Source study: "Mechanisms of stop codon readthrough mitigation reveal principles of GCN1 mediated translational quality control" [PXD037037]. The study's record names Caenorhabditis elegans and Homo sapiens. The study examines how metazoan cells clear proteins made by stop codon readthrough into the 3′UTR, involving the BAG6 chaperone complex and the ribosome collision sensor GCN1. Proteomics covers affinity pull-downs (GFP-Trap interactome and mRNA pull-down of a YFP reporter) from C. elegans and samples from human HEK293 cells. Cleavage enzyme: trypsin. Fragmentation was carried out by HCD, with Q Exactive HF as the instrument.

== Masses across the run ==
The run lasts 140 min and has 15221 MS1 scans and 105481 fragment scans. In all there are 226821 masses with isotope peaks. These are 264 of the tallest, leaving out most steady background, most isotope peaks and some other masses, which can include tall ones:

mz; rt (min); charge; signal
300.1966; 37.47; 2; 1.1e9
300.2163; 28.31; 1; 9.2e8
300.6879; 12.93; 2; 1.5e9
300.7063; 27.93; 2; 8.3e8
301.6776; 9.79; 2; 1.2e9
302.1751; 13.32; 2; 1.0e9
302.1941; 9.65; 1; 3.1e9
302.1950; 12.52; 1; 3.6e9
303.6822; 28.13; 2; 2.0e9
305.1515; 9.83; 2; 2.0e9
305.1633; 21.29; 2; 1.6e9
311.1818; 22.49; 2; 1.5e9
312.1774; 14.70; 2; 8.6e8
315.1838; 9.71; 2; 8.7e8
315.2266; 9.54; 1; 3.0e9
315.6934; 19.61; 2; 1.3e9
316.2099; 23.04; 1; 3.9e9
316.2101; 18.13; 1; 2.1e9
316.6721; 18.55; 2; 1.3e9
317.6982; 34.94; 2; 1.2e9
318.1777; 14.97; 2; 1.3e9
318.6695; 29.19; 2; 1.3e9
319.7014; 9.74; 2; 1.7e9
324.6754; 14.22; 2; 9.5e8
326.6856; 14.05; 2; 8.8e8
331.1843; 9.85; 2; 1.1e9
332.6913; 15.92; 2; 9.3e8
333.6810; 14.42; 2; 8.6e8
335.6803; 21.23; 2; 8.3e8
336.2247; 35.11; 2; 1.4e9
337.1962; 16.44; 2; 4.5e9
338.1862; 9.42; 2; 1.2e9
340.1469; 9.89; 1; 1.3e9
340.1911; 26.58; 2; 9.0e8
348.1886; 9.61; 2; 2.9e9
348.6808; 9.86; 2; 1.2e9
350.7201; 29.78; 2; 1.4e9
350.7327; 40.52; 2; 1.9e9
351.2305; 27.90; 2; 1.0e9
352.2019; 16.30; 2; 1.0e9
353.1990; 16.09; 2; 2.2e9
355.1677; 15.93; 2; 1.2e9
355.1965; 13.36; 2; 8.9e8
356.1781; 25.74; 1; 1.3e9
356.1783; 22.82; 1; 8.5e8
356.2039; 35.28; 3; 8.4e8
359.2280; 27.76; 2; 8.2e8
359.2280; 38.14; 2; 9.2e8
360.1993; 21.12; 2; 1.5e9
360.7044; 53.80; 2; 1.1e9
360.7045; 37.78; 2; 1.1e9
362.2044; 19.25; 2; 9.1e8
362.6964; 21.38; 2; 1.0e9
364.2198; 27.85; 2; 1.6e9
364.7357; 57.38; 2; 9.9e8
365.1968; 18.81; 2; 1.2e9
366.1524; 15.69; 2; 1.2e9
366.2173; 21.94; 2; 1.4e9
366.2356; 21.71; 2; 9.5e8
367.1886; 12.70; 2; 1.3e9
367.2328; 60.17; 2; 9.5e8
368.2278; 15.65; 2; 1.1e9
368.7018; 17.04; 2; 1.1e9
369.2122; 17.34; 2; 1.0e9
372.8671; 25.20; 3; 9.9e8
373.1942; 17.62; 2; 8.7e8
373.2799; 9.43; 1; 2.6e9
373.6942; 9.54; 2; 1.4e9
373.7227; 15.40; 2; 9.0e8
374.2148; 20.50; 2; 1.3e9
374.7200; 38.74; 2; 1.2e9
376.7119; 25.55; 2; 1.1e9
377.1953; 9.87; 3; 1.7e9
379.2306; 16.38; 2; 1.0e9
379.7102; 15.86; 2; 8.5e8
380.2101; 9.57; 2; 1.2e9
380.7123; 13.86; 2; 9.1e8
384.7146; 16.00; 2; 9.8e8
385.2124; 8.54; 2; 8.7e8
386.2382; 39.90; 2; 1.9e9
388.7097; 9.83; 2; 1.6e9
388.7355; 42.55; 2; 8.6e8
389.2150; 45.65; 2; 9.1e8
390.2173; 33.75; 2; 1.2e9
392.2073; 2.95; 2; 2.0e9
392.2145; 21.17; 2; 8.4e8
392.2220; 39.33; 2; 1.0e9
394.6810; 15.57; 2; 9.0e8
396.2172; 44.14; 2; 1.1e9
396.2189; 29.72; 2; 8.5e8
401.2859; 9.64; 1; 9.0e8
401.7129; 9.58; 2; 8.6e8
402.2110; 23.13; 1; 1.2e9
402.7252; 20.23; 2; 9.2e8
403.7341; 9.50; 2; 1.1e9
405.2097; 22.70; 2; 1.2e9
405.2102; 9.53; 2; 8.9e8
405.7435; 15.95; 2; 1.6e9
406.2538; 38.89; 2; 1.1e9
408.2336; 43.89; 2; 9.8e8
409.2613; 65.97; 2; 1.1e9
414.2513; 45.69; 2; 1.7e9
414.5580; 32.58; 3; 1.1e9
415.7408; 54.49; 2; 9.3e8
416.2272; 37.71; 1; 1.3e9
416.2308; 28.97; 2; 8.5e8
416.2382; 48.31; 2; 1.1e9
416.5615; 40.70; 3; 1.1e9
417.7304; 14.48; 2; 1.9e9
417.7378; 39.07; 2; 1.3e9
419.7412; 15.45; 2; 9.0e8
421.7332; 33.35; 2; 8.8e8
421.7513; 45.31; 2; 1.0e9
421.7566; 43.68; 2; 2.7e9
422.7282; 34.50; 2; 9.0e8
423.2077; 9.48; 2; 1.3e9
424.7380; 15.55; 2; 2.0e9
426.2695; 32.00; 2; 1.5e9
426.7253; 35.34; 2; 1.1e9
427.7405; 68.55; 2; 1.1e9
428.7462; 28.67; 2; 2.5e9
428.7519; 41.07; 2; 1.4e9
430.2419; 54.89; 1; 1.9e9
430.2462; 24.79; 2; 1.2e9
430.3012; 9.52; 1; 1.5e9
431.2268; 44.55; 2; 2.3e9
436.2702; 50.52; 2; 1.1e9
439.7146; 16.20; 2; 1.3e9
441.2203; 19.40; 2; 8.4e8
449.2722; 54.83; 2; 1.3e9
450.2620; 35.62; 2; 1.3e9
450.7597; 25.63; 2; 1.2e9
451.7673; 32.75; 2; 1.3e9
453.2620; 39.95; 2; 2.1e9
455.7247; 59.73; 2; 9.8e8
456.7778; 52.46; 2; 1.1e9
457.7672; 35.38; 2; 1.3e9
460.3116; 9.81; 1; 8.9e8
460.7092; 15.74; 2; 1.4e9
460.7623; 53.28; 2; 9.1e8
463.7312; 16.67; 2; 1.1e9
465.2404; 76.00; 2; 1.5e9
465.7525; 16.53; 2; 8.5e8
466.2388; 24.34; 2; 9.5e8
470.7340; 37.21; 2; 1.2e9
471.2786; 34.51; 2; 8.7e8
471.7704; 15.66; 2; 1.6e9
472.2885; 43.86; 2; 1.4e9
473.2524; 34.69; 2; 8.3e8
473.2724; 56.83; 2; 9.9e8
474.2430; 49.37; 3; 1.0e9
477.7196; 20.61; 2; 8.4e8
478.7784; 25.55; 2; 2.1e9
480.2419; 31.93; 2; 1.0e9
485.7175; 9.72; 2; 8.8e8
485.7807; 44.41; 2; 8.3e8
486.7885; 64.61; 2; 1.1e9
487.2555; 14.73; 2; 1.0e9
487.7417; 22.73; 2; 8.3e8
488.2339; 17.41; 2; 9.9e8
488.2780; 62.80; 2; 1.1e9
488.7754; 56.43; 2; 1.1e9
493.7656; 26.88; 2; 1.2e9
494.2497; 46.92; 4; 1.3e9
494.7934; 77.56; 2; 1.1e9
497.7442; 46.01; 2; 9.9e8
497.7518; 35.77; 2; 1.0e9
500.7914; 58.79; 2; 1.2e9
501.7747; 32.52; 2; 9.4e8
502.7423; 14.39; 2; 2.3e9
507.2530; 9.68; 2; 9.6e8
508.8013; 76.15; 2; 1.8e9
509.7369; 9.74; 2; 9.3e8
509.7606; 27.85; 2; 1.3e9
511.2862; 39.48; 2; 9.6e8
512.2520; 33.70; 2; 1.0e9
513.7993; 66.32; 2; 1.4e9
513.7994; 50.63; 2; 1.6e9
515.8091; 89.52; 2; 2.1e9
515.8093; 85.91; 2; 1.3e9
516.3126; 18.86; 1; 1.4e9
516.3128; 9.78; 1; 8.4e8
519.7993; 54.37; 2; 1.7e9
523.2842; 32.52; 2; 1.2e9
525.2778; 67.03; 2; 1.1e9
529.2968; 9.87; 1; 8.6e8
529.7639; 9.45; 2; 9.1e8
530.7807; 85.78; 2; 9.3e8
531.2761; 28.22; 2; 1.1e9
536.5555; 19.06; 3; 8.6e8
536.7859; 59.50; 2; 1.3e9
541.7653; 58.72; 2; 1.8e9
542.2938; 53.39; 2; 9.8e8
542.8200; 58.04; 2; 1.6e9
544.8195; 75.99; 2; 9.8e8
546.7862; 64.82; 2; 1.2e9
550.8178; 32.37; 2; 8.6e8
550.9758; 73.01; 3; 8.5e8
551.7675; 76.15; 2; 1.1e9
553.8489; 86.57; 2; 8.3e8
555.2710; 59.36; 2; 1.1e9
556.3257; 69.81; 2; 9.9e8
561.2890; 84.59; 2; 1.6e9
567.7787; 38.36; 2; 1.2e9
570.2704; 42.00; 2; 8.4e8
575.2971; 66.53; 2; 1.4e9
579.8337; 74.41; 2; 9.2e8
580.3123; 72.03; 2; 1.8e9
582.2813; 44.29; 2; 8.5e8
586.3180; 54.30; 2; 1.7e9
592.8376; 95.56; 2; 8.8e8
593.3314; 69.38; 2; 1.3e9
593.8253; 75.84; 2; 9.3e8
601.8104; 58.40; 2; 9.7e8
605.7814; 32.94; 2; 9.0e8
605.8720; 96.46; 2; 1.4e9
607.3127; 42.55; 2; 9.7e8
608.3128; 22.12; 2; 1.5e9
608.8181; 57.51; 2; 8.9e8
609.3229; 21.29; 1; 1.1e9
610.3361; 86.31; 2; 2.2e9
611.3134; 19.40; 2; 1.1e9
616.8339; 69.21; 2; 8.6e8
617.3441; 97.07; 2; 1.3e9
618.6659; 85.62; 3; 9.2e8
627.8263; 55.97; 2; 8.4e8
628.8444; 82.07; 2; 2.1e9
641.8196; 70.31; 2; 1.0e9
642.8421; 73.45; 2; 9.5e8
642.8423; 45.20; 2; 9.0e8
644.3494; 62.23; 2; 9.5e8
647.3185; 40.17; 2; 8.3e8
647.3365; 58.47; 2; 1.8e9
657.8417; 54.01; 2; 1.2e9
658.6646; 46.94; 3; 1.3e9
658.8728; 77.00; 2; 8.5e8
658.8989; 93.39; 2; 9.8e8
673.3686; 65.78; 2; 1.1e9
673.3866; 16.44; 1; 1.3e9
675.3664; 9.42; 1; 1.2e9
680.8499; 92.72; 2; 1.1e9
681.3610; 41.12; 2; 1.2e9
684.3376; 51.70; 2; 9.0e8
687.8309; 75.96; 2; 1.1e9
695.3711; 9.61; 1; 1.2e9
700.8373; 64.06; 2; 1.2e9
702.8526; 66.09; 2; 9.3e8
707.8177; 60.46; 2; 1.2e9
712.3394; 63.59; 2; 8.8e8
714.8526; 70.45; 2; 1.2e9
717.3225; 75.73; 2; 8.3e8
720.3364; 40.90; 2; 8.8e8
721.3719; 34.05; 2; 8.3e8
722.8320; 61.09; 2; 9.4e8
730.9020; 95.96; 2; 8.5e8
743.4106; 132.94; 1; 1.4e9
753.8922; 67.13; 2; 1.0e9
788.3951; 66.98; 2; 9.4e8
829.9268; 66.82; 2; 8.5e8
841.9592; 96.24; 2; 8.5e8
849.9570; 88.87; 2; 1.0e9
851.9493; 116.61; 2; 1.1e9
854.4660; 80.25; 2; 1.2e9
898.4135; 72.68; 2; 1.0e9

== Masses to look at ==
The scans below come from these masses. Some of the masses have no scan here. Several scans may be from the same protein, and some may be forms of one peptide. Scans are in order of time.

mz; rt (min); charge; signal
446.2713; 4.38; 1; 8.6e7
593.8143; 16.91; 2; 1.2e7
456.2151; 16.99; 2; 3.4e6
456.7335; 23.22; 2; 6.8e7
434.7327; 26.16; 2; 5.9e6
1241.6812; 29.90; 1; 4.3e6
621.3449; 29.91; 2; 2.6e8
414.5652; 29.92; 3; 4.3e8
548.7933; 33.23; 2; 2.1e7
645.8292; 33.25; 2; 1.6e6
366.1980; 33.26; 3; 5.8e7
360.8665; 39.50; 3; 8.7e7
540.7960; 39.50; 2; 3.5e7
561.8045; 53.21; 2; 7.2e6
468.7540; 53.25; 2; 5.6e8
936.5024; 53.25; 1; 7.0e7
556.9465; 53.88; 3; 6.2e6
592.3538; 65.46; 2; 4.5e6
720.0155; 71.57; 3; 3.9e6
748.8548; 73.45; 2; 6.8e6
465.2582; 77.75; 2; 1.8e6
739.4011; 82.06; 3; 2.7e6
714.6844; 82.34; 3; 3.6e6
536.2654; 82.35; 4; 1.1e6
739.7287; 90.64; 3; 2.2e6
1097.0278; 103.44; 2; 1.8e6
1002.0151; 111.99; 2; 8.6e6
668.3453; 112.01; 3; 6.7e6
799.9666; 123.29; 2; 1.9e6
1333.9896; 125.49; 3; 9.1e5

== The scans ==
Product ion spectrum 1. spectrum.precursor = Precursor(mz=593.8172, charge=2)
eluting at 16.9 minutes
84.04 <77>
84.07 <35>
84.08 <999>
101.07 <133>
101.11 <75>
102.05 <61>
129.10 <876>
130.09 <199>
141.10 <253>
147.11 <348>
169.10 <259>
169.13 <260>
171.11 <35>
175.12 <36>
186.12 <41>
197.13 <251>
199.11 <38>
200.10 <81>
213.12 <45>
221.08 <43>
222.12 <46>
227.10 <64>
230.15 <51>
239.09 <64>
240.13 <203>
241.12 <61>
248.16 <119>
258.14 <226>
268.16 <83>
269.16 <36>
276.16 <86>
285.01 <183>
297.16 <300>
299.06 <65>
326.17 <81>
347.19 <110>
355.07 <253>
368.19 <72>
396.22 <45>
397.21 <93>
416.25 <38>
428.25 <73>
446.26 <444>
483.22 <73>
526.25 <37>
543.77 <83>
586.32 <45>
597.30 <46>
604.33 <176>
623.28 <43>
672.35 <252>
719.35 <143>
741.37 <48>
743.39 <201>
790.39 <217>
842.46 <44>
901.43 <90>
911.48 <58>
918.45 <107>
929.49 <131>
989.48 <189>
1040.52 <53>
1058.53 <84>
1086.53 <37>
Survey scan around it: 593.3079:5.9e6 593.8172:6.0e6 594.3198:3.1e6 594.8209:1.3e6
Peak annotations: 84.08 [immonium K-17]; 129.10 [y1-18]; 147.11 [y1]; 258.14 [b2]; 240.13 [b2-18]; 130.09 [y1-17]; 101.07 [immonium Q]; 929.49 [y8]; 276.16 [y2]; 1058.53 [y9]; 84.04 [immonium E-18]; 101.11 [a1]; 241.12 [b2-17]; 102.05 [immonium E]; 911.48 [b8]; 1040.52 [b9]; 230.15 [a2]
Best match: KEVESQLPEK
Estimated confidence: fairly high
Not ruled out: none in contention
Protein: SWI/SNF-related matrix-associated actin-dependent regulator of chromatin subfamily A member 2 (SMARCA2, P51531, Homo sapiens)

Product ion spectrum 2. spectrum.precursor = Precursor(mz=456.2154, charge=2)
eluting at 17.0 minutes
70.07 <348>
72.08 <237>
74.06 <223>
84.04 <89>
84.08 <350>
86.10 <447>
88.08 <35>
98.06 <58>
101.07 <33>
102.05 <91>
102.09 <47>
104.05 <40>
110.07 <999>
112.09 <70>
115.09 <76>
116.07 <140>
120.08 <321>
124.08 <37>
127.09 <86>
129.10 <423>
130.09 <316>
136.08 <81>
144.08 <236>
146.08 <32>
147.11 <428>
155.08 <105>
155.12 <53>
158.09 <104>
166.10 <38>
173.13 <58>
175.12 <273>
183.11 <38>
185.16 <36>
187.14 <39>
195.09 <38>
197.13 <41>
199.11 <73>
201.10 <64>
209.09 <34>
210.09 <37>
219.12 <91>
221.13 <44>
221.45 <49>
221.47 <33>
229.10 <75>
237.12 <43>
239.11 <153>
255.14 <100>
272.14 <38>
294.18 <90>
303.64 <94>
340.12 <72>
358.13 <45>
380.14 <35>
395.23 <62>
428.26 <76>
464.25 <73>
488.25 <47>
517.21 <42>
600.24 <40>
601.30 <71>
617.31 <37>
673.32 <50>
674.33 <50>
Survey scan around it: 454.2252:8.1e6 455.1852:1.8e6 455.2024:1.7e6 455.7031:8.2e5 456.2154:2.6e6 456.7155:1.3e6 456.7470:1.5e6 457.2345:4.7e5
Peak annotations: 110.07 [immonium H]; 147.11 [y1]; 129.10 [y1-18]; 84.08 [immonium K-17]; 120.08 [immonium F]; 130.09 [y1-17]; 74.06 [immonium T]; 239.11 [b2]; 294.18 [y2]; 136.08 [immonium Y]; 395.23 [y3]; 673.32 [y5]; 517.21 [b4]; 600.24 [b5-18]; 380.14 [internal-TYD]
Best match: HTYDTFK
Estimated confidence: high
Not ruled out: none in contention
Protein: Interferon-related developmental regulator 1 (IFRD1, O00458, Homo sapiens)

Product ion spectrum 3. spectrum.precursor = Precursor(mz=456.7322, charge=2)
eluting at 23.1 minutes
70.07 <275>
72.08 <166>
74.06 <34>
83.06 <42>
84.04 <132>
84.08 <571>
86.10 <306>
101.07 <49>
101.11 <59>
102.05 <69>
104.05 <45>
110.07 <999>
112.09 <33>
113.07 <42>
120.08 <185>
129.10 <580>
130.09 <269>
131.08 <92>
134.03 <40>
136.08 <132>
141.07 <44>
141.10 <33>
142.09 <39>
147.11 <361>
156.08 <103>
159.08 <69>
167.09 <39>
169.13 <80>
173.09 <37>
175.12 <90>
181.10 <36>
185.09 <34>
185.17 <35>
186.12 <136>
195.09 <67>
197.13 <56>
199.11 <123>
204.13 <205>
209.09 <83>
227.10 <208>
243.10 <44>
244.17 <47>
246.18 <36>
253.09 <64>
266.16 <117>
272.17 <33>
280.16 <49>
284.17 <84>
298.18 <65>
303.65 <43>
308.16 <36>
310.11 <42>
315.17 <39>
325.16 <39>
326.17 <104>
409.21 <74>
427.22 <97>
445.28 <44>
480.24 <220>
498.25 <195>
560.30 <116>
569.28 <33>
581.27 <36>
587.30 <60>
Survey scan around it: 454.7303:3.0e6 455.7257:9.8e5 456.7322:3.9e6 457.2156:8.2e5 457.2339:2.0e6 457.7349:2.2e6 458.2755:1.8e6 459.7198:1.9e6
Peak annotations: 110.07 [immonium H]; 129.10 [y1-18]; 84.08 [immonium K-17]; 147.11 [y1]; 86.10 [immonium L/I]; 130.09 [y1-17]; 204.13 [y2]; 186.12 [y2-18]; 84.04 [immonium Q-17]; 560.30 [y5]; 131.08 [a2]; 159.08 [b2]; 101.11 [immonium K]; 101.07 [immonium Q]; 141.07 [b2-18]; 445.28 [y4]; 310.11 [internal-GHD]; 315.17 [y3-17]; 581.27 [b6]
Best match: ASGHDLQGK
Estimated confidence: high
Not ruled out: none in contention
Protein: NADH dehydrogenase [ubiquinone] 1 alpha subcomplex subunit 7 (NDUFA7, O95182, Homo sapiens)

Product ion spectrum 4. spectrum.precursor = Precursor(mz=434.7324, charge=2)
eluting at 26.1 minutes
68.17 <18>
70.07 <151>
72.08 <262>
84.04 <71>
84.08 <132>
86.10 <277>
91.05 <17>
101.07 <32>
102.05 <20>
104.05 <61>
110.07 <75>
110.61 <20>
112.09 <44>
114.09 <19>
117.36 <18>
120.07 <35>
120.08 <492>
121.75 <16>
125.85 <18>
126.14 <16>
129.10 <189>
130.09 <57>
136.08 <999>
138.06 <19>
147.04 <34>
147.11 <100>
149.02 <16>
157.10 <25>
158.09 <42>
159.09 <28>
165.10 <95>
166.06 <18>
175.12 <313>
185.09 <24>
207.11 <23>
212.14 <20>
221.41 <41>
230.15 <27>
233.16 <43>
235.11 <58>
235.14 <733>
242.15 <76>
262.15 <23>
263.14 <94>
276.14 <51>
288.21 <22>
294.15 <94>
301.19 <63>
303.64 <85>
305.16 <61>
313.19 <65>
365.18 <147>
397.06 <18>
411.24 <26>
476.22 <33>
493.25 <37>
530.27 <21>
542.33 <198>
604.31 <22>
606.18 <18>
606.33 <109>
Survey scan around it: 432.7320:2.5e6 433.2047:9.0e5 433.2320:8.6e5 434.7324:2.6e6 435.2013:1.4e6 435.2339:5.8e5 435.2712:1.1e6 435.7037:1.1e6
Peak annotations: 136.08 [immonium Y]; 235.14 [a2]; 86.10 [immonium L/I]; 72.08 [immonium V]; 542.33 [y5-64]; 129.10 [y1-18]; 365.18 [y3]; 84.08 [immonium K-17]; 606.33 [y5]; 147.11 [y1]; 294.15 [y2]; 263.14 [b2]; 242.15 [internal-LQ]; 84.04 [immonium Q-17]; 313.19 [internal-LQA]; 301.19 [y3-64]; 104.05 [immonium M]; 130.09 [y1-17]; 276.14 [y2-18]; 493.25 [y4]; 476.22 [y4-17]; 101.07 [immonium Q]; 230.15 [y2-64]
Best match: YVLQAM[+15.9949]K
Estimated confidence: high
Not ruled out: none in contention
Protein: Mitochondrial import inner membrane translocase subunit TIM14 (DNAJC19, Q96DA6, Homo sapiens)

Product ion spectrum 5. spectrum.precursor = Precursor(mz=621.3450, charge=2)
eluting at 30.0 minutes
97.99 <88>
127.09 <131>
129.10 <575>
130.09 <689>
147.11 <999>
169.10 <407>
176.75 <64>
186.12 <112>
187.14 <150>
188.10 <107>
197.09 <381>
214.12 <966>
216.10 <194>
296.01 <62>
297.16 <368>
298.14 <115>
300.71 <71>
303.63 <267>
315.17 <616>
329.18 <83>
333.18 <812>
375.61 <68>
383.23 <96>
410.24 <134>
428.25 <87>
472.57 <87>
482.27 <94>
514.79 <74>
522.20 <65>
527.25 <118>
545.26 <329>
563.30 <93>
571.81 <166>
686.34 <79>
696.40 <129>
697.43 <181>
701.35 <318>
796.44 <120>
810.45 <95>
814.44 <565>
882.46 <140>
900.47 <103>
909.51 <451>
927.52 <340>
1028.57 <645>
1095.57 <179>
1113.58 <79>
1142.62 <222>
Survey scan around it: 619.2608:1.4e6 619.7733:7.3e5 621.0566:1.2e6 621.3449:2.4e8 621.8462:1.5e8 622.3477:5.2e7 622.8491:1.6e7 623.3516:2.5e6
Peak annotations: 147.11 [y1]; 214.12 [b2]; 333.18 [y3]; 130.09 [y1-17]; 1028.57 [y9]; 315.17 [b3]; 129.10 [y1-18]; 814.44 [y7]; 909.51 [b8]; 197.09 [b2-17]; 297.16 [b3-18]; 927.52 [y8]; 545.26 [y5]; 701.35 [y6]; 1142.62 [y10]; 216.10 [internal-NT]; 697.43 [b6]; 1095.57 [b10]; 571.81 [y10^2]; 410.24 [b4-18]; 796.44 [y7-18]; 527.25 [y5-18]; 298.14 [b3-17]; 186.12 [a2]; 188.10 [internal-NT-28]; 482.27 [internal-IRPD]; 563.30 [y10-17^2]; 428.25 [b4]; 329.18 [internal-NTL]; 514.79 [y9^2]
Best match: VNTLIRPDGEK
Estimated confidence: high
Not ruled out: none in contention
Protein: Large ribosomal subunit protein uL23 (RPL23A, P62750, Homo sapiens)

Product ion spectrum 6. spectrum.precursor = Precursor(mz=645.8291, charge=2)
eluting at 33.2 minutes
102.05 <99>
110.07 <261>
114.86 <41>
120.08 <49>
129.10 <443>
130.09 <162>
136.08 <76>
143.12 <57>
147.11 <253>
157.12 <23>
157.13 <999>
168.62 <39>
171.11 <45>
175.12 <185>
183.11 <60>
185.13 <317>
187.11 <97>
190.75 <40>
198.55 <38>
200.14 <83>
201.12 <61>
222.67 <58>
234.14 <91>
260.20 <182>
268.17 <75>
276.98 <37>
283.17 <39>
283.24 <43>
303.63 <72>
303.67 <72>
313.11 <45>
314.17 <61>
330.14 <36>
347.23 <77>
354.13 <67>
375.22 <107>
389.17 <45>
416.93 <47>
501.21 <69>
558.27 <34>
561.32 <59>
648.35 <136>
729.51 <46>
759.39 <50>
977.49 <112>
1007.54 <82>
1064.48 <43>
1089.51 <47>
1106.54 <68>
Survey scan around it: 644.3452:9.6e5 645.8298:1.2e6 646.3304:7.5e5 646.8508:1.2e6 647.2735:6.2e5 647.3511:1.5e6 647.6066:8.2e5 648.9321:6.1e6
Peak annotations: 157.13 [a2]; 129.10 [y1-18]; 185.13 [b2]; 147.11 [y1]; 260.20 [y2]; 130.09 [y1-17]; 648.35 [y6]; 977.49 [y9]; 375.22 [y3]; 102.05 [immonium E]; 187.11 [internal-SV]; 1106.54 [y10]; 314.17 [b3]; 561.32 [y5]; 759.39 [y7-17]; 1089.51 [y10-17]; 389.17 [internal-SSVD]
Best match: AIESNQSSVDLK
Estimated confidence: high
Not ruled out: none in contention
Protein: Nuclear exosome regulator NRDE2 (NRDE2, Q9H7Z3, Homo sapiens)

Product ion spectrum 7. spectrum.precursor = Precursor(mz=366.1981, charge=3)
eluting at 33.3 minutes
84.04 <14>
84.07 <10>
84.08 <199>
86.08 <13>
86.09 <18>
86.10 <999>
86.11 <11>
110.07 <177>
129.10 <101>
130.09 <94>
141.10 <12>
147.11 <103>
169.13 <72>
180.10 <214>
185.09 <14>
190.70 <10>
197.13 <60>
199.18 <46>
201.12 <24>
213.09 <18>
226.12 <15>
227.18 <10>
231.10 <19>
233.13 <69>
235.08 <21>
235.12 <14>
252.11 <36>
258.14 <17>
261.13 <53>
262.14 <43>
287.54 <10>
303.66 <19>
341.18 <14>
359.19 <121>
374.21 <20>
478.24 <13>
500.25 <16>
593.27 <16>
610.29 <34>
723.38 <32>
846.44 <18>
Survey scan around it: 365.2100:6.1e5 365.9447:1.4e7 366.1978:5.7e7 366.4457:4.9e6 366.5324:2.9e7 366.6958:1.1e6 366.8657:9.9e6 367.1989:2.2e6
Peak annotations: 86.10 [immonium L/I]; 180.10 [y3^2]; 84.08 [immonium K-17]; 110.07 [immonium H]; 359.19 [y3]; 147.11 [y1]; 129.10 [y1-18]; 130.09 [y1-17]; 233.13 [a2]; 197.13 [b2-64]; 261.13 [b2]; 199.18 [internal-LL-28]; 262.14 [y2]; 252.11 [internal-NH]; 610.29 [y5]; 723.38 [y6]; 374.21 [b3]; 213.09 [internal-PD]; 593.27 [y5-17]; 235.12 [internal-HP]; 185.09 [internal-PD-28]; 341.18 [y3-18]; 478.24 [y4-18]; 227.18 [internal-LL]
Best match: IM[+15.9949]LLNHPDK
Estimated confidence: high
Not ruled out: none in contention
Protein: Mitochondrial import inner membrane translocase subunit TIM14 (DNAJC19, Q96DA6, Homo sapiens)

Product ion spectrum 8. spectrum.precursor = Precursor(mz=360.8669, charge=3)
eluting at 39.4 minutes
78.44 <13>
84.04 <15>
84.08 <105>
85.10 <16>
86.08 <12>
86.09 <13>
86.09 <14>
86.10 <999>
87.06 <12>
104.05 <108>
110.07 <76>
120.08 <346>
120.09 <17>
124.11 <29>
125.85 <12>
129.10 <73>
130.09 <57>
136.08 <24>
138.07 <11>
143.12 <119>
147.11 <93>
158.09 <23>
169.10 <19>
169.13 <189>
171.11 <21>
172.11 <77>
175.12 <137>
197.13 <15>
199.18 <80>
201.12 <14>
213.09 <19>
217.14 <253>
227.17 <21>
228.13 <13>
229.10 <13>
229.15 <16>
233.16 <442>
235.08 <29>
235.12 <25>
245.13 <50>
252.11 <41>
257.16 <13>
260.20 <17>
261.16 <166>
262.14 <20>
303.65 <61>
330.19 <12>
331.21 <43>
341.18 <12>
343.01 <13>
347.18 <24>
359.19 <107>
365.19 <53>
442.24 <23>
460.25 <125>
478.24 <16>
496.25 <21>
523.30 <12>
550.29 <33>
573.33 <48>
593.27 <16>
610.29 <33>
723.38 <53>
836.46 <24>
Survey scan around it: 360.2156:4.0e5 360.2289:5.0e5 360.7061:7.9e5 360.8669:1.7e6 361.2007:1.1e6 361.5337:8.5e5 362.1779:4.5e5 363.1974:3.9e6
Compared with scan 7, the neutral mass is about 15.99 Da lighter. Shared peaks include that scan's y1, y2, y3, y5 and y6. Moved by the same mass: that scan's b2 to 245.13.
Peak annotations: 86.10 [immonium L/I]; 217.14 [a2]; 104.05 [immonium M]; 359.19 [y3]; 84.08 [immonium K-17]; 147.11 [y1]; 199.18 [internal-LL-28]; 110.07 [immonium H]; 129.10 [y1-18]; 130.09 [y1-17]; 723.38 [y6]; 365.19 [internal-LNH]; 245.13 [b2]; 252.11 [internal-NH]; 610.29 [y5]; 235.12 [internal-HP]; 836.46 [y7]; 496.25 [y4]; 227.17 [internal-LL]; 262.14 [y2]; 213.09 [internal-PD]; 593.27 [y5-17]; 478.24 [y4-18]; 228.13 [internal-LN]; 341.18 [y3-18]; 87.06 [immonium N]
Best match: IMLLNHPDK
Estimated confidence: high
Not ruled out: none in contention
Protein: Mitochondrial import inner membrane translocase subunit TIM14 (DNAJC19, Q96DA6, Homo sapiens)

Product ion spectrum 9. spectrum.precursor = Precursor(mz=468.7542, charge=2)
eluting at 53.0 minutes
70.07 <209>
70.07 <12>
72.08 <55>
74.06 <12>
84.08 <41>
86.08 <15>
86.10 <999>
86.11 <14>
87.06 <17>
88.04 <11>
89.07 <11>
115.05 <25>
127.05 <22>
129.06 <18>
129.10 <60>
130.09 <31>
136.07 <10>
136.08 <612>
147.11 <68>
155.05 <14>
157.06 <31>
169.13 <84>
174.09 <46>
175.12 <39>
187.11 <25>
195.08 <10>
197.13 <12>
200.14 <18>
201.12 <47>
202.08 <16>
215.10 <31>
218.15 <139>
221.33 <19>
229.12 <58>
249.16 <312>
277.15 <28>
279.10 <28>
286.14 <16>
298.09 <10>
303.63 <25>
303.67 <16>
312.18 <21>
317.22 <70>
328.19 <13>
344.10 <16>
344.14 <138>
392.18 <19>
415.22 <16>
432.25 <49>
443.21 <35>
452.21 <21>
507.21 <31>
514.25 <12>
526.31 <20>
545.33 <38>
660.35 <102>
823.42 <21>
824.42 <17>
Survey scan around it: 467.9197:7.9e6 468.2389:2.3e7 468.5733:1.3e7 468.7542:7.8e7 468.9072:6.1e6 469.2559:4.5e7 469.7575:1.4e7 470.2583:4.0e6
Peak annotations: 86.10 [immonium L/I]; 136.08 [immonium Y]; 249.16 [a2]; 218.15 [y2]; 344.14 [internal-DID]; 660.35 [y6]; 317.22 [y3]; 147.11 [y1]; 129.10 [y1-18]; 229.12 [internal-DI]; 72.08 [immonium V]; 432.25 [y4]; 201.12 [y2-17]; 84.08 [immonium K-17]; 545.33 [y5]; 443.21 [internal-DIDV]; 215.10 [internal-DV]; 507.21 [internal-YDID]; 130.09 [y1-17]; 277.15 [b2]; 279.10 [internal-YD]; 187.11 [internal-DV-28]; 823.42 [y7]; 392.18 [b3]; 200.14 [y2-18]; 415.22 [y4-17]; 286.14 [internal-DVA]; 328.19 [internal-IDV]; 88.04 [immonium D]
Best match: LYDIDVAK
Estimated confidence: high
Not ruled out: none in contention
Protein: Large ribosomal subunit protein uL23 (RPL23A, P62750, Homo sapiens)

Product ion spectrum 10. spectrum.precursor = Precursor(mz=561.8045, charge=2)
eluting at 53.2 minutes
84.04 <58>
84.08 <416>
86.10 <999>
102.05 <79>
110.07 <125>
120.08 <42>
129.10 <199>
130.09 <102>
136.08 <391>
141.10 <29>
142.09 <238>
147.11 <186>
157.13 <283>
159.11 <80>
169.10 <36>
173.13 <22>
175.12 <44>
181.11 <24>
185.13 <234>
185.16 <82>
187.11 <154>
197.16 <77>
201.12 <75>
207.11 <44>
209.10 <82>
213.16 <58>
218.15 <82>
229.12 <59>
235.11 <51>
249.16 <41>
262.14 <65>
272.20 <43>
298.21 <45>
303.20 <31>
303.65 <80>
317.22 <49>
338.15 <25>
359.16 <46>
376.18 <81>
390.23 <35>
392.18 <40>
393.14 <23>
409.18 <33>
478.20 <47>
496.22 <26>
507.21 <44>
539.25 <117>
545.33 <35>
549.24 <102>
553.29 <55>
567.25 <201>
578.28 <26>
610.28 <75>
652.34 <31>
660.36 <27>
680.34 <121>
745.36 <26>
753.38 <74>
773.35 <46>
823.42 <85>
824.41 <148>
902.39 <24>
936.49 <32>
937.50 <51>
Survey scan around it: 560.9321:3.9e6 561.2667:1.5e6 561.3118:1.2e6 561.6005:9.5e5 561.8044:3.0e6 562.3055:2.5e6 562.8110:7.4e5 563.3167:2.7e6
Against scan 9, the neutral mass is about 186.10 Da heavier. Shared peaks include scan 9's y1, y2, y3, y5, y6 and y7. Moved by the same mass: that scan's b3 to 578.28 (b4 here).
Peak annotations: 86.10 [immonium L/I]; 84.08 [immonium K-17]; 136.08 [immonium Y]; 129.10 [y1-18]; 147.11 [y1]; 130.09 [y1-17]; 823.42 [y7]; 218.15 [y2]; 159.11 [a1]; 201.12 [y2-17]; 553.29 [p-17^2]; 317.22 [y3]; 507.21 [internal-YDID]; 272.20 [a2]; 392.18 [internal-LYD]; 545.33 [y5]; 936.49 [y8]; 660.36 [y6]; 578.28 [b4]
Best match: K[+58.0055]LYDIDVAK
Estimated confidence: medium
Not ruled out: none in contention
Protein: Large ribosomal subunit protein uL23 (RPL23A, P62750, Homo sapiens), if the peptide is right

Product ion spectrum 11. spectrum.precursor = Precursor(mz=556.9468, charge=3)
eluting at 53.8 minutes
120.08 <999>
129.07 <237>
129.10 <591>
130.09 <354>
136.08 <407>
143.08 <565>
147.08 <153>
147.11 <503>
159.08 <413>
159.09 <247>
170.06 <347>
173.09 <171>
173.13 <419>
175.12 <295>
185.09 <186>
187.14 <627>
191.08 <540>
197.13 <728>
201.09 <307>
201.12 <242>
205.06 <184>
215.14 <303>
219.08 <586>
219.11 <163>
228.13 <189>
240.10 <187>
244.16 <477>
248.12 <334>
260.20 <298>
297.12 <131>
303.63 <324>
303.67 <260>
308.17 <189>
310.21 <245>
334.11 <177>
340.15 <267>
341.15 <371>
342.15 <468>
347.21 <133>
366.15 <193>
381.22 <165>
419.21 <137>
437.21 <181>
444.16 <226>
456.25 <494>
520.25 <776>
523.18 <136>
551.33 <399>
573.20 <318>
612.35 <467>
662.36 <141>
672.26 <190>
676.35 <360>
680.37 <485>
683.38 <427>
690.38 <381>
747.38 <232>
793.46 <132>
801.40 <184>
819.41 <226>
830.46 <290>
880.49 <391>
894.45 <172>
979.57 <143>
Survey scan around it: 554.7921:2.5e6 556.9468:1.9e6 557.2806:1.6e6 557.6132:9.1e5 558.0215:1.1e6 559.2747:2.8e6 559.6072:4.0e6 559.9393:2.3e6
Peak annotations: 129.10 [y1-18]; 147.11 [y1]; 680.37 [y6]; 244.16 [y2]; 551.33 [y5]; 880.49 [y8]; 130.09 [y1-17]; 573.20 [b5-18]; 444.16 [b4-18]; 672.26 [b6-18]; 308.17 [internal-GIH]; 240.10 [b2-18]; 437.21 [internal-EGIH]; 334.11 [internal-GM[+15.9949]E]; 381.22 [y3]; 979.57 [y9]; 662.36 [y6-18]; 793.46 [y7]; 297.12 [b3-18]
Best match: EQGM[+15.9949]EVVSIEGIHPK
Estimated confidence: high
Not ruled out: none in contention
Protein: Kelch-like ECH-associated protein 1 (KEAP1, Q14145, Homo sapiens)

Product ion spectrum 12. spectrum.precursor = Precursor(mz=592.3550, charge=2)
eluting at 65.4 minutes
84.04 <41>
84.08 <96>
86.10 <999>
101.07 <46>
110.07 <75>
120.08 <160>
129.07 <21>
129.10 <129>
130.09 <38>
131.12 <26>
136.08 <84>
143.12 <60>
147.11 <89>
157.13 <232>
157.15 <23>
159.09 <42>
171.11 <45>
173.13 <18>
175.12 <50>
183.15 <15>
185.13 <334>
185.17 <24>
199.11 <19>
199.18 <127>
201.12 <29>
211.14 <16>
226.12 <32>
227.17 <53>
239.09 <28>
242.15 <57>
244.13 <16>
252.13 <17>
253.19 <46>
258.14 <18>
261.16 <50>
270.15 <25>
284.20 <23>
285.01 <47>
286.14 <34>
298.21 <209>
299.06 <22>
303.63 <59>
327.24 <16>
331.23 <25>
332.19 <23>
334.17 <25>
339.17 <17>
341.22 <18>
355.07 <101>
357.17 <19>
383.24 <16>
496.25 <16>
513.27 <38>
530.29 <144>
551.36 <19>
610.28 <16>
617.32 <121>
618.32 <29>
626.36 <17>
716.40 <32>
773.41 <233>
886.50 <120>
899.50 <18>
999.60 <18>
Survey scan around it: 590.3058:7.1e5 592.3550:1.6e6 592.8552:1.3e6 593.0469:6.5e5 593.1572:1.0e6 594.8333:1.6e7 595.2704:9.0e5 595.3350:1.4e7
Peak annotations: 86.10 [immonium L/I]; 185.13 [b2]; 773.41 [y8]; 157.13 [a2]; 298.21 [b3]; 530.29 [y5]; 129.10 [y1-18]; 199.18 [internal-LI-28]; 617.32 [y6]; 886.50 [y9]; 84.08 [immonium K-17]; 147.11 [y1]; 143.12 [internal-LG-28]; 227.17 [internal-LI]; 261.16 [y2]; 171.11 [internal-LG]; 513.27 [y5-17]; 130.09 [y1-17]; 286.14 [internal-SPT]; 716.40 [y7]; 270.15 [internal-PTA]; 284.20 [internal-ILG]; 332.19 [y3]; 199.11 [internal-PT]; 244.13 [y2-17]
Best match: ALILGVSPTANK
Estimated confidence: high
Not ruled out: none in contention
Protein: Mitochondrial import inner membrane translocase subunit TIM14 (DNAJC19, Q96DA6, Homo sapiens)

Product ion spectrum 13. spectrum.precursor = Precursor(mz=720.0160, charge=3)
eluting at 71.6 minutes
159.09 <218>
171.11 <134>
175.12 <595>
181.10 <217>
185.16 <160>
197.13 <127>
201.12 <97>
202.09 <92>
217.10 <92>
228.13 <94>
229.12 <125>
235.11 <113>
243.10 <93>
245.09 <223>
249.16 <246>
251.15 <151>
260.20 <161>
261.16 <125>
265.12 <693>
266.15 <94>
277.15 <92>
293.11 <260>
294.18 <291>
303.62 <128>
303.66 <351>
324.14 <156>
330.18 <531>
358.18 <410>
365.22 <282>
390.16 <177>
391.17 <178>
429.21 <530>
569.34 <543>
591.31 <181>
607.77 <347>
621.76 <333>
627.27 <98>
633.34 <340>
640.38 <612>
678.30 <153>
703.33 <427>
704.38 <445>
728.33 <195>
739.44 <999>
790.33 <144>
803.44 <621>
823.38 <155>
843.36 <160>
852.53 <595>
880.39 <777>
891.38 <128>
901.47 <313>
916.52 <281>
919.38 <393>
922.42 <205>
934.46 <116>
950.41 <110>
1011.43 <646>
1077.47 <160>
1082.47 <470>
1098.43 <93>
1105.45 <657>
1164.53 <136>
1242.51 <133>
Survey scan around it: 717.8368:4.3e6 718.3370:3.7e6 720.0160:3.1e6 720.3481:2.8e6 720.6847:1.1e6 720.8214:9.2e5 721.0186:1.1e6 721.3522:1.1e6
Peak annotations: 739.44 [y7-64]; 265.12 [a2]; 1105.45 [b8]; 803.44 [y7]; 640.38 [y6-64]; 852.53 [y8-64]; 175.12 [y1]; 569.34 [y5-64]; 429.21 [internal-APM[+15.9949]L]; 704.38 [y6]; 358.18 [internal-PM[+15.9949]L]; 919.38 [b7]; 633.34 [y5]; 621.76 [b9^2]; 916.52 [y8]; 293.11 [b2]; 159.09 [immonium W]; 390.16 [b3]; 678.30 [b10^2]; 790.33 [b6]; 1242.51 [b9]; 891.38 [a7]; 627.27 [internal-PERDE]
Best match: YEPERDEWHLVAPM[+15.9949]LTR
Estimated confidence: high
Not ruled out: none in contention
Protein: Kelch-like ECH-associated protein 1 (KEAP1, Q14145, Homo sapiens)

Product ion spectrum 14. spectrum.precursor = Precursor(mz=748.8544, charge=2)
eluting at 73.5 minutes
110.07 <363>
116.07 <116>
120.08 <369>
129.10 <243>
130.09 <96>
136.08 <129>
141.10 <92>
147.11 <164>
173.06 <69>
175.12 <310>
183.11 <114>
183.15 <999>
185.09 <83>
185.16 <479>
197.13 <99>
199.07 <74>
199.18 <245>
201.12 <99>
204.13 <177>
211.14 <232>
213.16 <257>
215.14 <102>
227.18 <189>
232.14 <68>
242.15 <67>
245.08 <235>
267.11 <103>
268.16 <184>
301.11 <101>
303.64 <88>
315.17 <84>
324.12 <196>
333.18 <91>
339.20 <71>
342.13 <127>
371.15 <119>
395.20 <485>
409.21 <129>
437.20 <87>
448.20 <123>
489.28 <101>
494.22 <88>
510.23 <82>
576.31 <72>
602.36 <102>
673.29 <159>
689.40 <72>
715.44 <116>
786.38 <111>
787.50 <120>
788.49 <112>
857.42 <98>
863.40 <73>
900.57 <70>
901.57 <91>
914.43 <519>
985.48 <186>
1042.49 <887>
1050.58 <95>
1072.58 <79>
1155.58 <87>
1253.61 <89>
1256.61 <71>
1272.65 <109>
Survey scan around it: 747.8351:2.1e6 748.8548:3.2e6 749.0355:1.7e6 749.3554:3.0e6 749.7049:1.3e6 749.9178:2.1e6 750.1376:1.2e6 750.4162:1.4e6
Peak annotations: 1042.49 [y10]; 914.43 [y8]; 395.20 [y3]; 175.12 [y1]; 245.08 [b2]; 324.12 [b3-18]; 985.48 [y9]; 268.16 [internal-PIG]; 673.29 [y5]; 136.08 [immonium Y]; 342.13 [b3]; 786.38 [y6]; 857.42 [y7]; 494.22 [b5-18]; 1155.58 [y11]; 437.20 [b4-18]; 510.23 [y4]; 339.20 [internal-PIGA]; 232.14 [y2]; 242.15 [internal-IGA]
Best match: EDPIGAGALYDYGR
Estimated confidence: high
Not ruled out: none in contention
Protein: NADH-ubiquinone oxidoreductase chain 6 (MT-ND6, P03923, Homo sapiens)

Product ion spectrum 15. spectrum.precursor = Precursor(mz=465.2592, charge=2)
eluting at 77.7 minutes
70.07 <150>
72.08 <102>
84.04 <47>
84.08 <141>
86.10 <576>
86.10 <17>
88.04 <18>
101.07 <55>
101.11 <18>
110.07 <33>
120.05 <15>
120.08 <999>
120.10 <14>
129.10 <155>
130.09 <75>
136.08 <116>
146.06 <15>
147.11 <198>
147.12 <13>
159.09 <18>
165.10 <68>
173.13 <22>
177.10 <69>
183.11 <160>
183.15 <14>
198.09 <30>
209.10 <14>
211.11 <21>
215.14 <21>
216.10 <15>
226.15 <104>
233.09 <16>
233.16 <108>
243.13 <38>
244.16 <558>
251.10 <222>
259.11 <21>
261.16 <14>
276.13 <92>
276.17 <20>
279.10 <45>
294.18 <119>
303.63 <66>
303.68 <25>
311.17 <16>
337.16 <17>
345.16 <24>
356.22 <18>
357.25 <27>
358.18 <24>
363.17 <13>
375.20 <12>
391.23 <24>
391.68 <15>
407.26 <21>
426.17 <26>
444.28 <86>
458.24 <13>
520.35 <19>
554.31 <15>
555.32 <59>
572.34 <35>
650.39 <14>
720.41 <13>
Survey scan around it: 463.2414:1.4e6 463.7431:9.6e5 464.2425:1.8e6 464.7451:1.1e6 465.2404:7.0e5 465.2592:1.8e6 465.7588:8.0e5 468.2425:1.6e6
Peak annotations: 120.08 [immonium F]; 86.10 [immonium L/I]; 244.16 [y2]; 147.11 [y1]; 183.11 [a2]; 129.10 [y1-18]; 70.07 [immonium P]; 84.08 [immonium K-17]; 226.15 [y2-18]; 72.08 [immonium V]; 276.13 [internal-FQ]; 444.28 [y4]; 130.09 [y1-17]; 101.07 [immonium Q]; 84.04 [a1]; 572.34 [y5]; 198.09 [internal-QS-18]; 357.25 [y3]; 345.16 [internal-FQS-18]; 358.18 [b3]; 211.11 [b2]; 101.11 [immonium K]; 216.10 [internal-QS]; 363.17 [internal-FQS]; 375.20 [internal-VFQ]
Best match: [-17.0265]-QVFQSLPK
Estimated confidence: high
Not ruled out: none in contention
Protein: Mitochondrial import inner membrane translocase subunit TIM14 (DNAJC19, Q96DA6, Homo sapiens)

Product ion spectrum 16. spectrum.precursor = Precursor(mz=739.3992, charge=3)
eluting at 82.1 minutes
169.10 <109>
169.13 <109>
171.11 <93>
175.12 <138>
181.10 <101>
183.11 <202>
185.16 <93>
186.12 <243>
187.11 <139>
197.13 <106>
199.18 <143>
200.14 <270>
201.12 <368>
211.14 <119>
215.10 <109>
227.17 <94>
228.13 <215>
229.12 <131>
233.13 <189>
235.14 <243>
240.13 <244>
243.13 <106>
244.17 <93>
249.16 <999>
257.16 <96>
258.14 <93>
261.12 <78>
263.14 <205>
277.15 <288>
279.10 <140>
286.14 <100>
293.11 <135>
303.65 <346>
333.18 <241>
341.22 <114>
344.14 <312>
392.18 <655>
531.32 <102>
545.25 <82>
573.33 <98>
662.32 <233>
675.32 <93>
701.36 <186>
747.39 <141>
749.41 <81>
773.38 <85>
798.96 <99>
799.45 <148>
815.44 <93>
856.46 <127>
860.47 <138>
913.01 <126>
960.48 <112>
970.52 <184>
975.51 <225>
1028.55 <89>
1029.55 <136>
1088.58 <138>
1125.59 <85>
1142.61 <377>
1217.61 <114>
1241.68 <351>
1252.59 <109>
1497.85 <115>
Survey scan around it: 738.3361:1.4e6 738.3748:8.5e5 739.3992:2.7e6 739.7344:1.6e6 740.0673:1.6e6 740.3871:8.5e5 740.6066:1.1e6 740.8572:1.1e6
Relative to scan 5, the neutral mass is about 974.50 Da heavier. The peaks in common include that scan's y3, y5, y6, y9 and y10.
Peak annotations: 249.16 [a2]; 392.18 [b3]; 1142.61 [y10]; 1241.68 [y11]; 344.14 [internal-DID]; 277.15 [b2]; 333.18 [y3]; 975.51 [b8]; 701.36 [y6]; 970.52 [y17^2]; 856.46 [y15^2]; 913.01 [y16^2]; 1497.85 [y13]; 286.14 [internal-DVA]; 798.96 [y14^2]; 258.14 [y2-18]; 1028.55 [y9]; 1125.59 [y10-17]; 545.25 [y5]; 749.41 [y13^2]
Best match: LYDIDVAK[+57.0215]VNTLIRPDGEK
Estimated confidence: medium
Not ruled out: none in contention
Protein: Large ribosomal subunit protein uL23 (RPL23A, P62750, Homo sapiens), if the peptide is right

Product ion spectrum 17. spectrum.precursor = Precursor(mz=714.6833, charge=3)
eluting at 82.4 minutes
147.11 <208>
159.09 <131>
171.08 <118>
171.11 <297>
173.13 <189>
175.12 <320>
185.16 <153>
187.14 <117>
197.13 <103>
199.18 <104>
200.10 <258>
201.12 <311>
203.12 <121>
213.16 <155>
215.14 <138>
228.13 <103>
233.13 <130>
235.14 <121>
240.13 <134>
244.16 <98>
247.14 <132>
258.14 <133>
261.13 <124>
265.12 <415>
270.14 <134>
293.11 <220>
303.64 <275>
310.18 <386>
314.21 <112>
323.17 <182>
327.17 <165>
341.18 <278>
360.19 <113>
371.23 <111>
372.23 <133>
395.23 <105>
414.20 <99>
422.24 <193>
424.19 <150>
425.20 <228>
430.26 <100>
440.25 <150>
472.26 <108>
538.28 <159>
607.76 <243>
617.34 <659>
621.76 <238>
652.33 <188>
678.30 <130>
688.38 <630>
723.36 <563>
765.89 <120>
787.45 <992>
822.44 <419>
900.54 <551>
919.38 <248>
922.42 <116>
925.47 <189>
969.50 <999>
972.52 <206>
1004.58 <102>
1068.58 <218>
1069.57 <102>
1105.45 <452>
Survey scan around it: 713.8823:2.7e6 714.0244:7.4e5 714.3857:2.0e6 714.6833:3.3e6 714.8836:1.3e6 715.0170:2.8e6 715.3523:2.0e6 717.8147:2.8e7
Compared with scan 13, this peptide measures about 16.00 Da lighter. Recurring here: that scan's b2, b7, b8, b9^2, b10^2 and y1. Moved by the same mass: scan 13's y5 to 617.34, y6 to 688.38, y7 to 787.45, y8 to 900.54.
Peak annotations: 787.45 [y7]; 617.34 [y5]; 688.38 [y6]; 900.54 [y8]; 1105.45 [b8]; 265.12 [a2]; 175.12 [y1]; 919.38 [b7]; 621.76 [b9^2]; 293.11 [b2]; 925.47 [y15^2]; 159.09 [immonium W]; 678.30 [b10^2]
Best match: YEPERDEWHLVAPMLTR
Estimated confidence: high
Not ruled out: none in contention
Protein: Kelch-like ECH-associated protein 1 (KEAP1, Q14145, Homo sapiens)

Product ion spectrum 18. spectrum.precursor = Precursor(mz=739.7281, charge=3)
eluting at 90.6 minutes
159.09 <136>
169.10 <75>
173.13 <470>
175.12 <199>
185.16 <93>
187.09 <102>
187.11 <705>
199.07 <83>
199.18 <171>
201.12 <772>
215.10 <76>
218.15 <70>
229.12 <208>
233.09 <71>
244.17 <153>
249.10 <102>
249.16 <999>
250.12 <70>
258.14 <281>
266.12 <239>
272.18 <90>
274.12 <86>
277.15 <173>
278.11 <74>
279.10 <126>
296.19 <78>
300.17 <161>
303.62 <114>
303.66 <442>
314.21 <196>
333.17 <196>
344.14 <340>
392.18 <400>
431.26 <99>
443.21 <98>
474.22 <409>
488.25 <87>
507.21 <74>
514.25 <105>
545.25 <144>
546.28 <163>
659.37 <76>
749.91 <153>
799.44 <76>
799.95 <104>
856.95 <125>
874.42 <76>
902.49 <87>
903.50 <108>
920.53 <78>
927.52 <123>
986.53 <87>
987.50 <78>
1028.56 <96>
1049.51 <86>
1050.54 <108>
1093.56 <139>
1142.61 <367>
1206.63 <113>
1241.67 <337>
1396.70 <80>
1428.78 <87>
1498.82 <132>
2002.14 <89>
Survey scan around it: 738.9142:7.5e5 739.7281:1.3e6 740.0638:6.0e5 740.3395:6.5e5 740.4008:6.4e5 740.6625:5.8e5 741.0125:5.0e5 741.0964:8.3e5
Against scan 5, the neutral mass is about 975.49 Da heavier. Shared peaks include scan 5's y3, y5, y8, y9 and y10.
Peak annotations: 249.16 [a2]; 392.18 [b3]; 1142.61 [y10]; 344.14 [internal-DID]; 1241.67 [y11]; 258.14 [y2-18]; 333.17 [y3]; 277.15 [b2]; 749.91 [y13^2]; 545.25 [y5]; 1498.82 [y13]; 856.95 [y15^2]; 927.52 [y8]; 1028.56 [y9]; 799.44 [y14^2]
Best match: LYDIDVAK[+58.0055]VNTLIRPDGEK
Estimated confidence: medium
Not ruled out: none in contention
Protein: Large ribosomal subunit protein uL23 (RPL23A, P62750, Homo sapiens), if the peptide is right

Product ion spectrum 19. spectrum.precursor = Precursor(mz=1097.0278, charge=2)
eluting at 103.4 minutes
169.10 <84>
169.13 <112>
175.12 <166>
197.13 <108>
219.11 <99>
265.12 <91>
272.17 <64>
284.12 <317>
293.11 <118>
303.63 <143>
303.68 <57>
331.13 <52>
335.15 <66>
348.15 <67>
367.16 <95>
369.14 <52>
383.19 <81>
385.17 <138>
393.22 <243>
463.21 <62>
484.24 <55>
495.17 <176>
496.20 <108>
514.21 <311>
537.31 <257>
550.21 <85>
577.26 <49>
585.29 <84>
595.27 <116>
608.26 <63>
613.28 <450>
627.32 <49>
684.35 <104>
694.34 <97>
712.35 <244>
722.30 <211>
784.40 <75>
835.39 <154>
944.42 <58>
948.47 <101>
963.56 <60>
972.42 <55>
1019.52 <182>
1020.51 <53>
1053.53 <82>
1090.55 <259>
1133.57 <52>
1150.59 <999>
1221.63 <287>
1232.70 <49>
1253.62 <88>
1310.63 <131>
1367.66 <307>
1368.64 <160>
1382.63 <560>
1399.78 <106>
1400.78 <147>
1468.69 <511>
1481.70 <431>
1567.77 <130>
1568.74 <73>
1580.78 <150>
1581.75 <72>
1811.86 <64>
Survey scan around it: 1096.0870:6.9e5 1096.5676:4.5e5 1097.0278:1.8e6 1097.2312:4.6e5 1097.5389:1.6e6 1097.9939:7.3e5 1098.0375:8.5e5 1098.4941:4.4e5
Peak annotations: nothing assigned
Best match: unassigned

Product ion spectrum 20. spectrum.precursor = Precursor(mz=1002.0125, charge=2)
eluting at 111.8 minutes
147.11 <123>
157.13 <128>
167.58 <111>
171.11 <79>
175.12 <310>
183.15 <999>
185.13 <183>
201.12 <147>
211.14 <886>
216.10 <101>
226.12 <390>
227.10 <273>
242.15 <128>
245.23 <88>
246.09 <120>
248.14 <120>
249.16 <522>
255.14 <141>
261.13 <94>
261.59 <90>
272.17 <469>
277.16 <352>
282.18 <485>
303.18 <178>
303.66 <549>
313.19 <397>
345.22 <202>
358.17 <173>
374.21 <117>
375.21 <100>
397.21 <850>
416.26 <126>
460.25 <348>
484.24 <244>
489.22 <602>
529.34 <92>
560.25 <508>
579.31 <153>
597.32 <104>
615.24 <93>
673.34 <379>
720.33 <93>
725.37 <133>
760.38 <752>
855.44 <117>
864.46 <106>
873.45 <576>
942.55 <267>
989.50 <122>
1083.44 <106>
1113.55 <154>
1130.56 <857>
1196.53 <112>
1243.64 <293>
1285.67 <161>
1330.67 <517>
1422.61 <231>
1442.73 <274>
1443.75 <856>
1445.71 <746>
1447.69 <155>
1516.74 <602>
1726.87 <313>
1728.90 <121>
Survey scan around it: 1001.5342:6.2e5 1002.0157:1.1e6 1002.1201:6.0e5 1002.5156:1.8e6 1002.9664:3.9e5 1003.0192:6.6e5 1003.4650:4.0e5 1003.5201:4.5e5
Peak annotations: 183.15 [internal-PL-28]; 211.14 [internal-PL]; 1130.56 [b10]; 1443.75 [b13]; 397.21 [internal-PLAD]; 760.38 [b7]; 1445.71 [y13]; 1516.74 [y14]; 489.22 [y4]; 873.45 [y8]; 249.16 [a2]; 1330.67 [b12]; 560.25 [y5]; 282.18 [internal-PLA]; 272.17 [y2]; 673.34 [b6]; 277.16 [b2]; 1726.87 [y16]; 175.12 [y1]; 1243.64 [b11]; 484.24 [internal-PLADS]; 185.13 [internal-LA]; 1113.55 [b10-17]; 201.12 [internal-SL]; 255.14 [y2-17]; 242.15 [internal-LQ]; 157.13 [internal-LA-28]; 374.21 [b3]; 855.44 [y8-18]; 597.32 [internal-PLADSL]
Best match: LYPLADSLQELSLAGC[+57.0215]PR
Estimated confidence: high
Not ruled out: none in contention
Protein: Distal membrane-arm assembly complex protein 2 (DMAC2, Q9NW81, Homo sapiens)

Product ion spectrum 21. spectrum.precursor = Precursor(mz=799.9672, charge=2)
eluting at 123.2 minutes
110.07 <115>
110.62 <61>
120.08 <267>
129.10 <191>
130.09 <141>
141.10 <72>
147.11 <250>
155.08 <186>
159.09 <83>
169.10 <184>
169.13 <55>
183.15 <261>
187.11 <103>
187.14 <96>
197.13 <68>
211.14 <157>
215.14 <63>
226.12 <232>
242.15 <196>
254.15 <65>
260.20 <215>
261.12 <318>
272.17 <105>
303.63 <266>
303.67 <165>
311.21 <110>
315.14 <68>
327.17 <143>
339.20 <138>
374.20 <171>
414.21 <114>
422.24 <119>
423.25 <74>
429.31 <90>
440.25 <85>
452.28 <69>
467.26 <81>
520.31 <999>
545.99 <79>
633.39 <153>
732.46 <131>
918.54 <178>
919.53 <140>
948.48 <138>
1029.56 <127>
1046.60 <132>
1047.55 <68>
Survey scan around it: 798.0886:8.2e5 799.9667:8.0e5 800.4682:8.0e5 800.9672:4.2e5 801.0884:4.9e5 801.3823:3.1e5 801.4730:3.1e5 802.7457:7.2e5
Peak annotations: 520.31 [y4]; 261.12 [internal-PY]; 183.15 [internal-IP-28]; 147.11 [y1]; 226.12 [internal-GPA]; 260.20 [y2]; 242.15 [internal-LQ]; 129.10 [y1-18]; 155.08 [internal-GP]; 169.10 [internal-PA]; 918.54 [y7]; 374.20 [internal-IPY]; 211.14 [internal-IP]; 633.39 [y5]; 327.17 [internal-TGPA]; 130.09 [y1-17]; 339.20 [internal-GPAL]; 1046.60 [y8]; 732.46 [y6]; 1029.56 [y8-17]; 422.24 [b5-18]; 414.21 [internal-QWV]; 187.14 [a2]; 440.25 [b5]; 159.09 [immonium W]; 423.25 [y3]; 141.10 [internal-PA-28]; 197.13 [b2-18]; 254.15 [b3-18]; 215.14 [b2]
Best match: LTGPALQWVIPYIK
Estimated confidence: high
Not ruled out: none in contention
Protein: Retrotransposon Gag-like protein 8B (RTL8B, Q17RB0, Homo sapiens) (or a close relative)

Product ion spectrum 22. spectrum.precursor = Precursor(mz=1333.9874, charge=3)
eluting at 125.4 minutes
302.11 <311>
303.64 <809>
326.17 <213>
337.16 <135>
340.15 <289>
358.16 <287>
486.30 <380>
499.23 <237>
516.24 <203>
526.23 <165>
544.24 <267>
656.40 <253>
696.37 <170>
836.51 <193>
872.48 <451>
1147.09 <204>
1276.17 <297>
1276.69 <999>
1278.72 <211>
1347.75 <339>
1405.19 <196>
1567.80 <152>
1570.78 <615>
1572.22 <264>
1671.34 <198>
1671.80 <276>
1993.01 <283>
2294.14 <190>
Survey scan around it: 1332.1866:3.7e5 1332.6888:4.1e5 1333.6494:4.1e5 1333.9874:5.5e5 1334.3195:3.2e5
Peak annotations: 1276.69 [y12]; 1570.78 [y30^2]; 872.48 [y8]; 486.30 [y4]; 1347.75 [y13]; 302.11 [internal-DW]; 340.15 [b3-18]; 358.16 [b3]; 1671.80 [b31^2]; 544.24 [b4]; 656.40 [y6]; 1147.09 [y22^2]; 516.24 [a4]; 1671.34 [y32^2]; 1405.19 [y27^2]; 526.23 [b4-18]
Best match: ELDWLSNPSFC[+57.0215]VGSITSLSQQTEAAPAHVSEGLPLTR with an M+2 precursor
Estimated confidence: low
Not ruled out: ELDWLSN[+0.9840]PSFC[+57.0215]VGSITSLSQQTEAAPAHVSEGLPLTR with an M+1 precursor, very low
Deamidation and a 13C precursor both add about 1 Da.
Protein: Nuclear exosome regulator NRDE2 (NRDE2, Q9H7Z3, Homo sapiens)

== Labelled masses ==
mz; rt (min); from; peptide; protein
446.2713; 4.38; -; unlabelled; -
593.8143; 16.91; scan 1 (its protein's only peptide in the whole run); KEVESQLPEK; SMARCA2 (rests on one peptide)
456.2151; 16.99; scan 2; HTYDTFK; IFRD1
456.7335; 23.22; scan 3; ASGHDLQGK; NDUFA7
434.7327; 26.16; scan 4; YVLQAM[+15.9949]K; DNAJC19
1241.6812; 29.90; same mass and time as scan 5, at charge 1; VNTLIRPDGEK; RPL23A
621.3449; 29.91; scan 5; VNTLIRPDGEK; RPL23A
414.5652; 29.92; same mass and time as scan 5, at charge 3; VNTLIRPDGEK; RPL23A
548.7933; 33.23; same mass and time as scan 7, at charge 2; IM[+15.9949]LLNHPDK; DNAJC19
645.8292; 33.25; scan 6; AIESNQSSVDLK; NRDE2
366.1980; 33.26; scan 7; IM[+15.9949]LLNHPDK; DNAJC19
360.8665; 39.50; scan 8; IMLLNHPDK; DNAJC19
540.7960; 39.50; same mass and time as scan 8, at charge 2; IMLLNHPDK; DNAJC19
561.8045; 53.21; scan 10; K[+58.0055]LYDIDVAK (uncertain); RPL23A, if the peptide is right
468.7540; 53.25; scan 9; LYDIDVAK; RPL23A
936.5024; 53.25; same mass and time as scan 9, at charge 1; LYDIDVAK; RPL23A
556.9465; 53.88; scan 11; EQGM[+15.9949]EVVSIEGIHPK; KEAP1
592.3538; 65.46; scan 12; ALILGVSPTANK; DNAJC19
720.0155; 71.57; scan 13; YEPERDEWHLVAPM[+15.9949]LTR; KEAP1
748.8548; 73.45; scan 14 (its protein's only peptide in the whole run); EDPIGAGALYDYGR; MT-ND6 (rests on one peptide)
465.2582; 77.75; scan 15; [-17.0265]-QVFQSLPK; DNAJC19
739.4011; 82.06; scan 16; LYDIDVAK[+57.0215]VNTLIRPDGEK (uncertain); RPL23A, if the peptide is right
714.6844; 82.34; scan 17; YEPERDEWHLVAPMLTR; KEAP1
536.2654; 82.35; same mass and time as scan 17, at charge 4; YEPERDEWHLVAPMLTR; KEAP1
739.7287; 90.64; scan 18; LYDIDVAK[+58.0055]VNTLIRPDGEK (uncertain); RPL23A, if the peptide is right
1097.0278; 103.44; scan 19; unlabelled; -
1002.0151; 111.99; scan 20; LYPLADSLQELSLAGC[+57.0215]PR; DMAC2
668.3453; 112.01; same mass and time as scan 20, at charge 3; LYPLADSLQELSLAGC[+57.0215]PR; DMAC2
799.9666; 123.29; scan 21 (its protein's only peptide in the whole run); LTGPALQWVIPYIK; RTL8B (or a close relative) (rests on one peptide)
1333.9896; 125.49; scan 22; ELDWLSNPSFC[+57.0215]VGSITSLSQQTEAAPAHVSEGLPLTR with an M+2 precursor (uncertain); NRDE2

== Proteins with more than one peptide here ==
- Scans 4, 7, 8, 12 and 15: 4 peptides of Mitochondrial import inner membrane translocase subunit TIM14 (DNAJC19, Q96DA6, Homo sapiens). These scans cover residues 21-27, 35-42, 64-75 and 85-93 of its 116 residues.
- Scans 5 and 9: 2 peptides of Large ribosomal subunit protein uL23 (RPL23A, P62750, Homo sapiens). These scans cover residues 116-134 of its 156 residues. Scans 10, 16 and 18 may belong here too.
- Scans 6 and 22: 2 peptides of Nuclear exosome regulator NRDE2 (NRDE2, Q9H7Z3, Homo sapiens). These scans cover residues 22-58 and 373-384 of its 1164 residues.
- Scans 11, 13 and 17: 2 peptides of Kelch-like ECH-associated protein 1 (KEAP1, Q14145, Homo sapiens). These scans cover residues 117-131 and 443-459 of its 624 residues.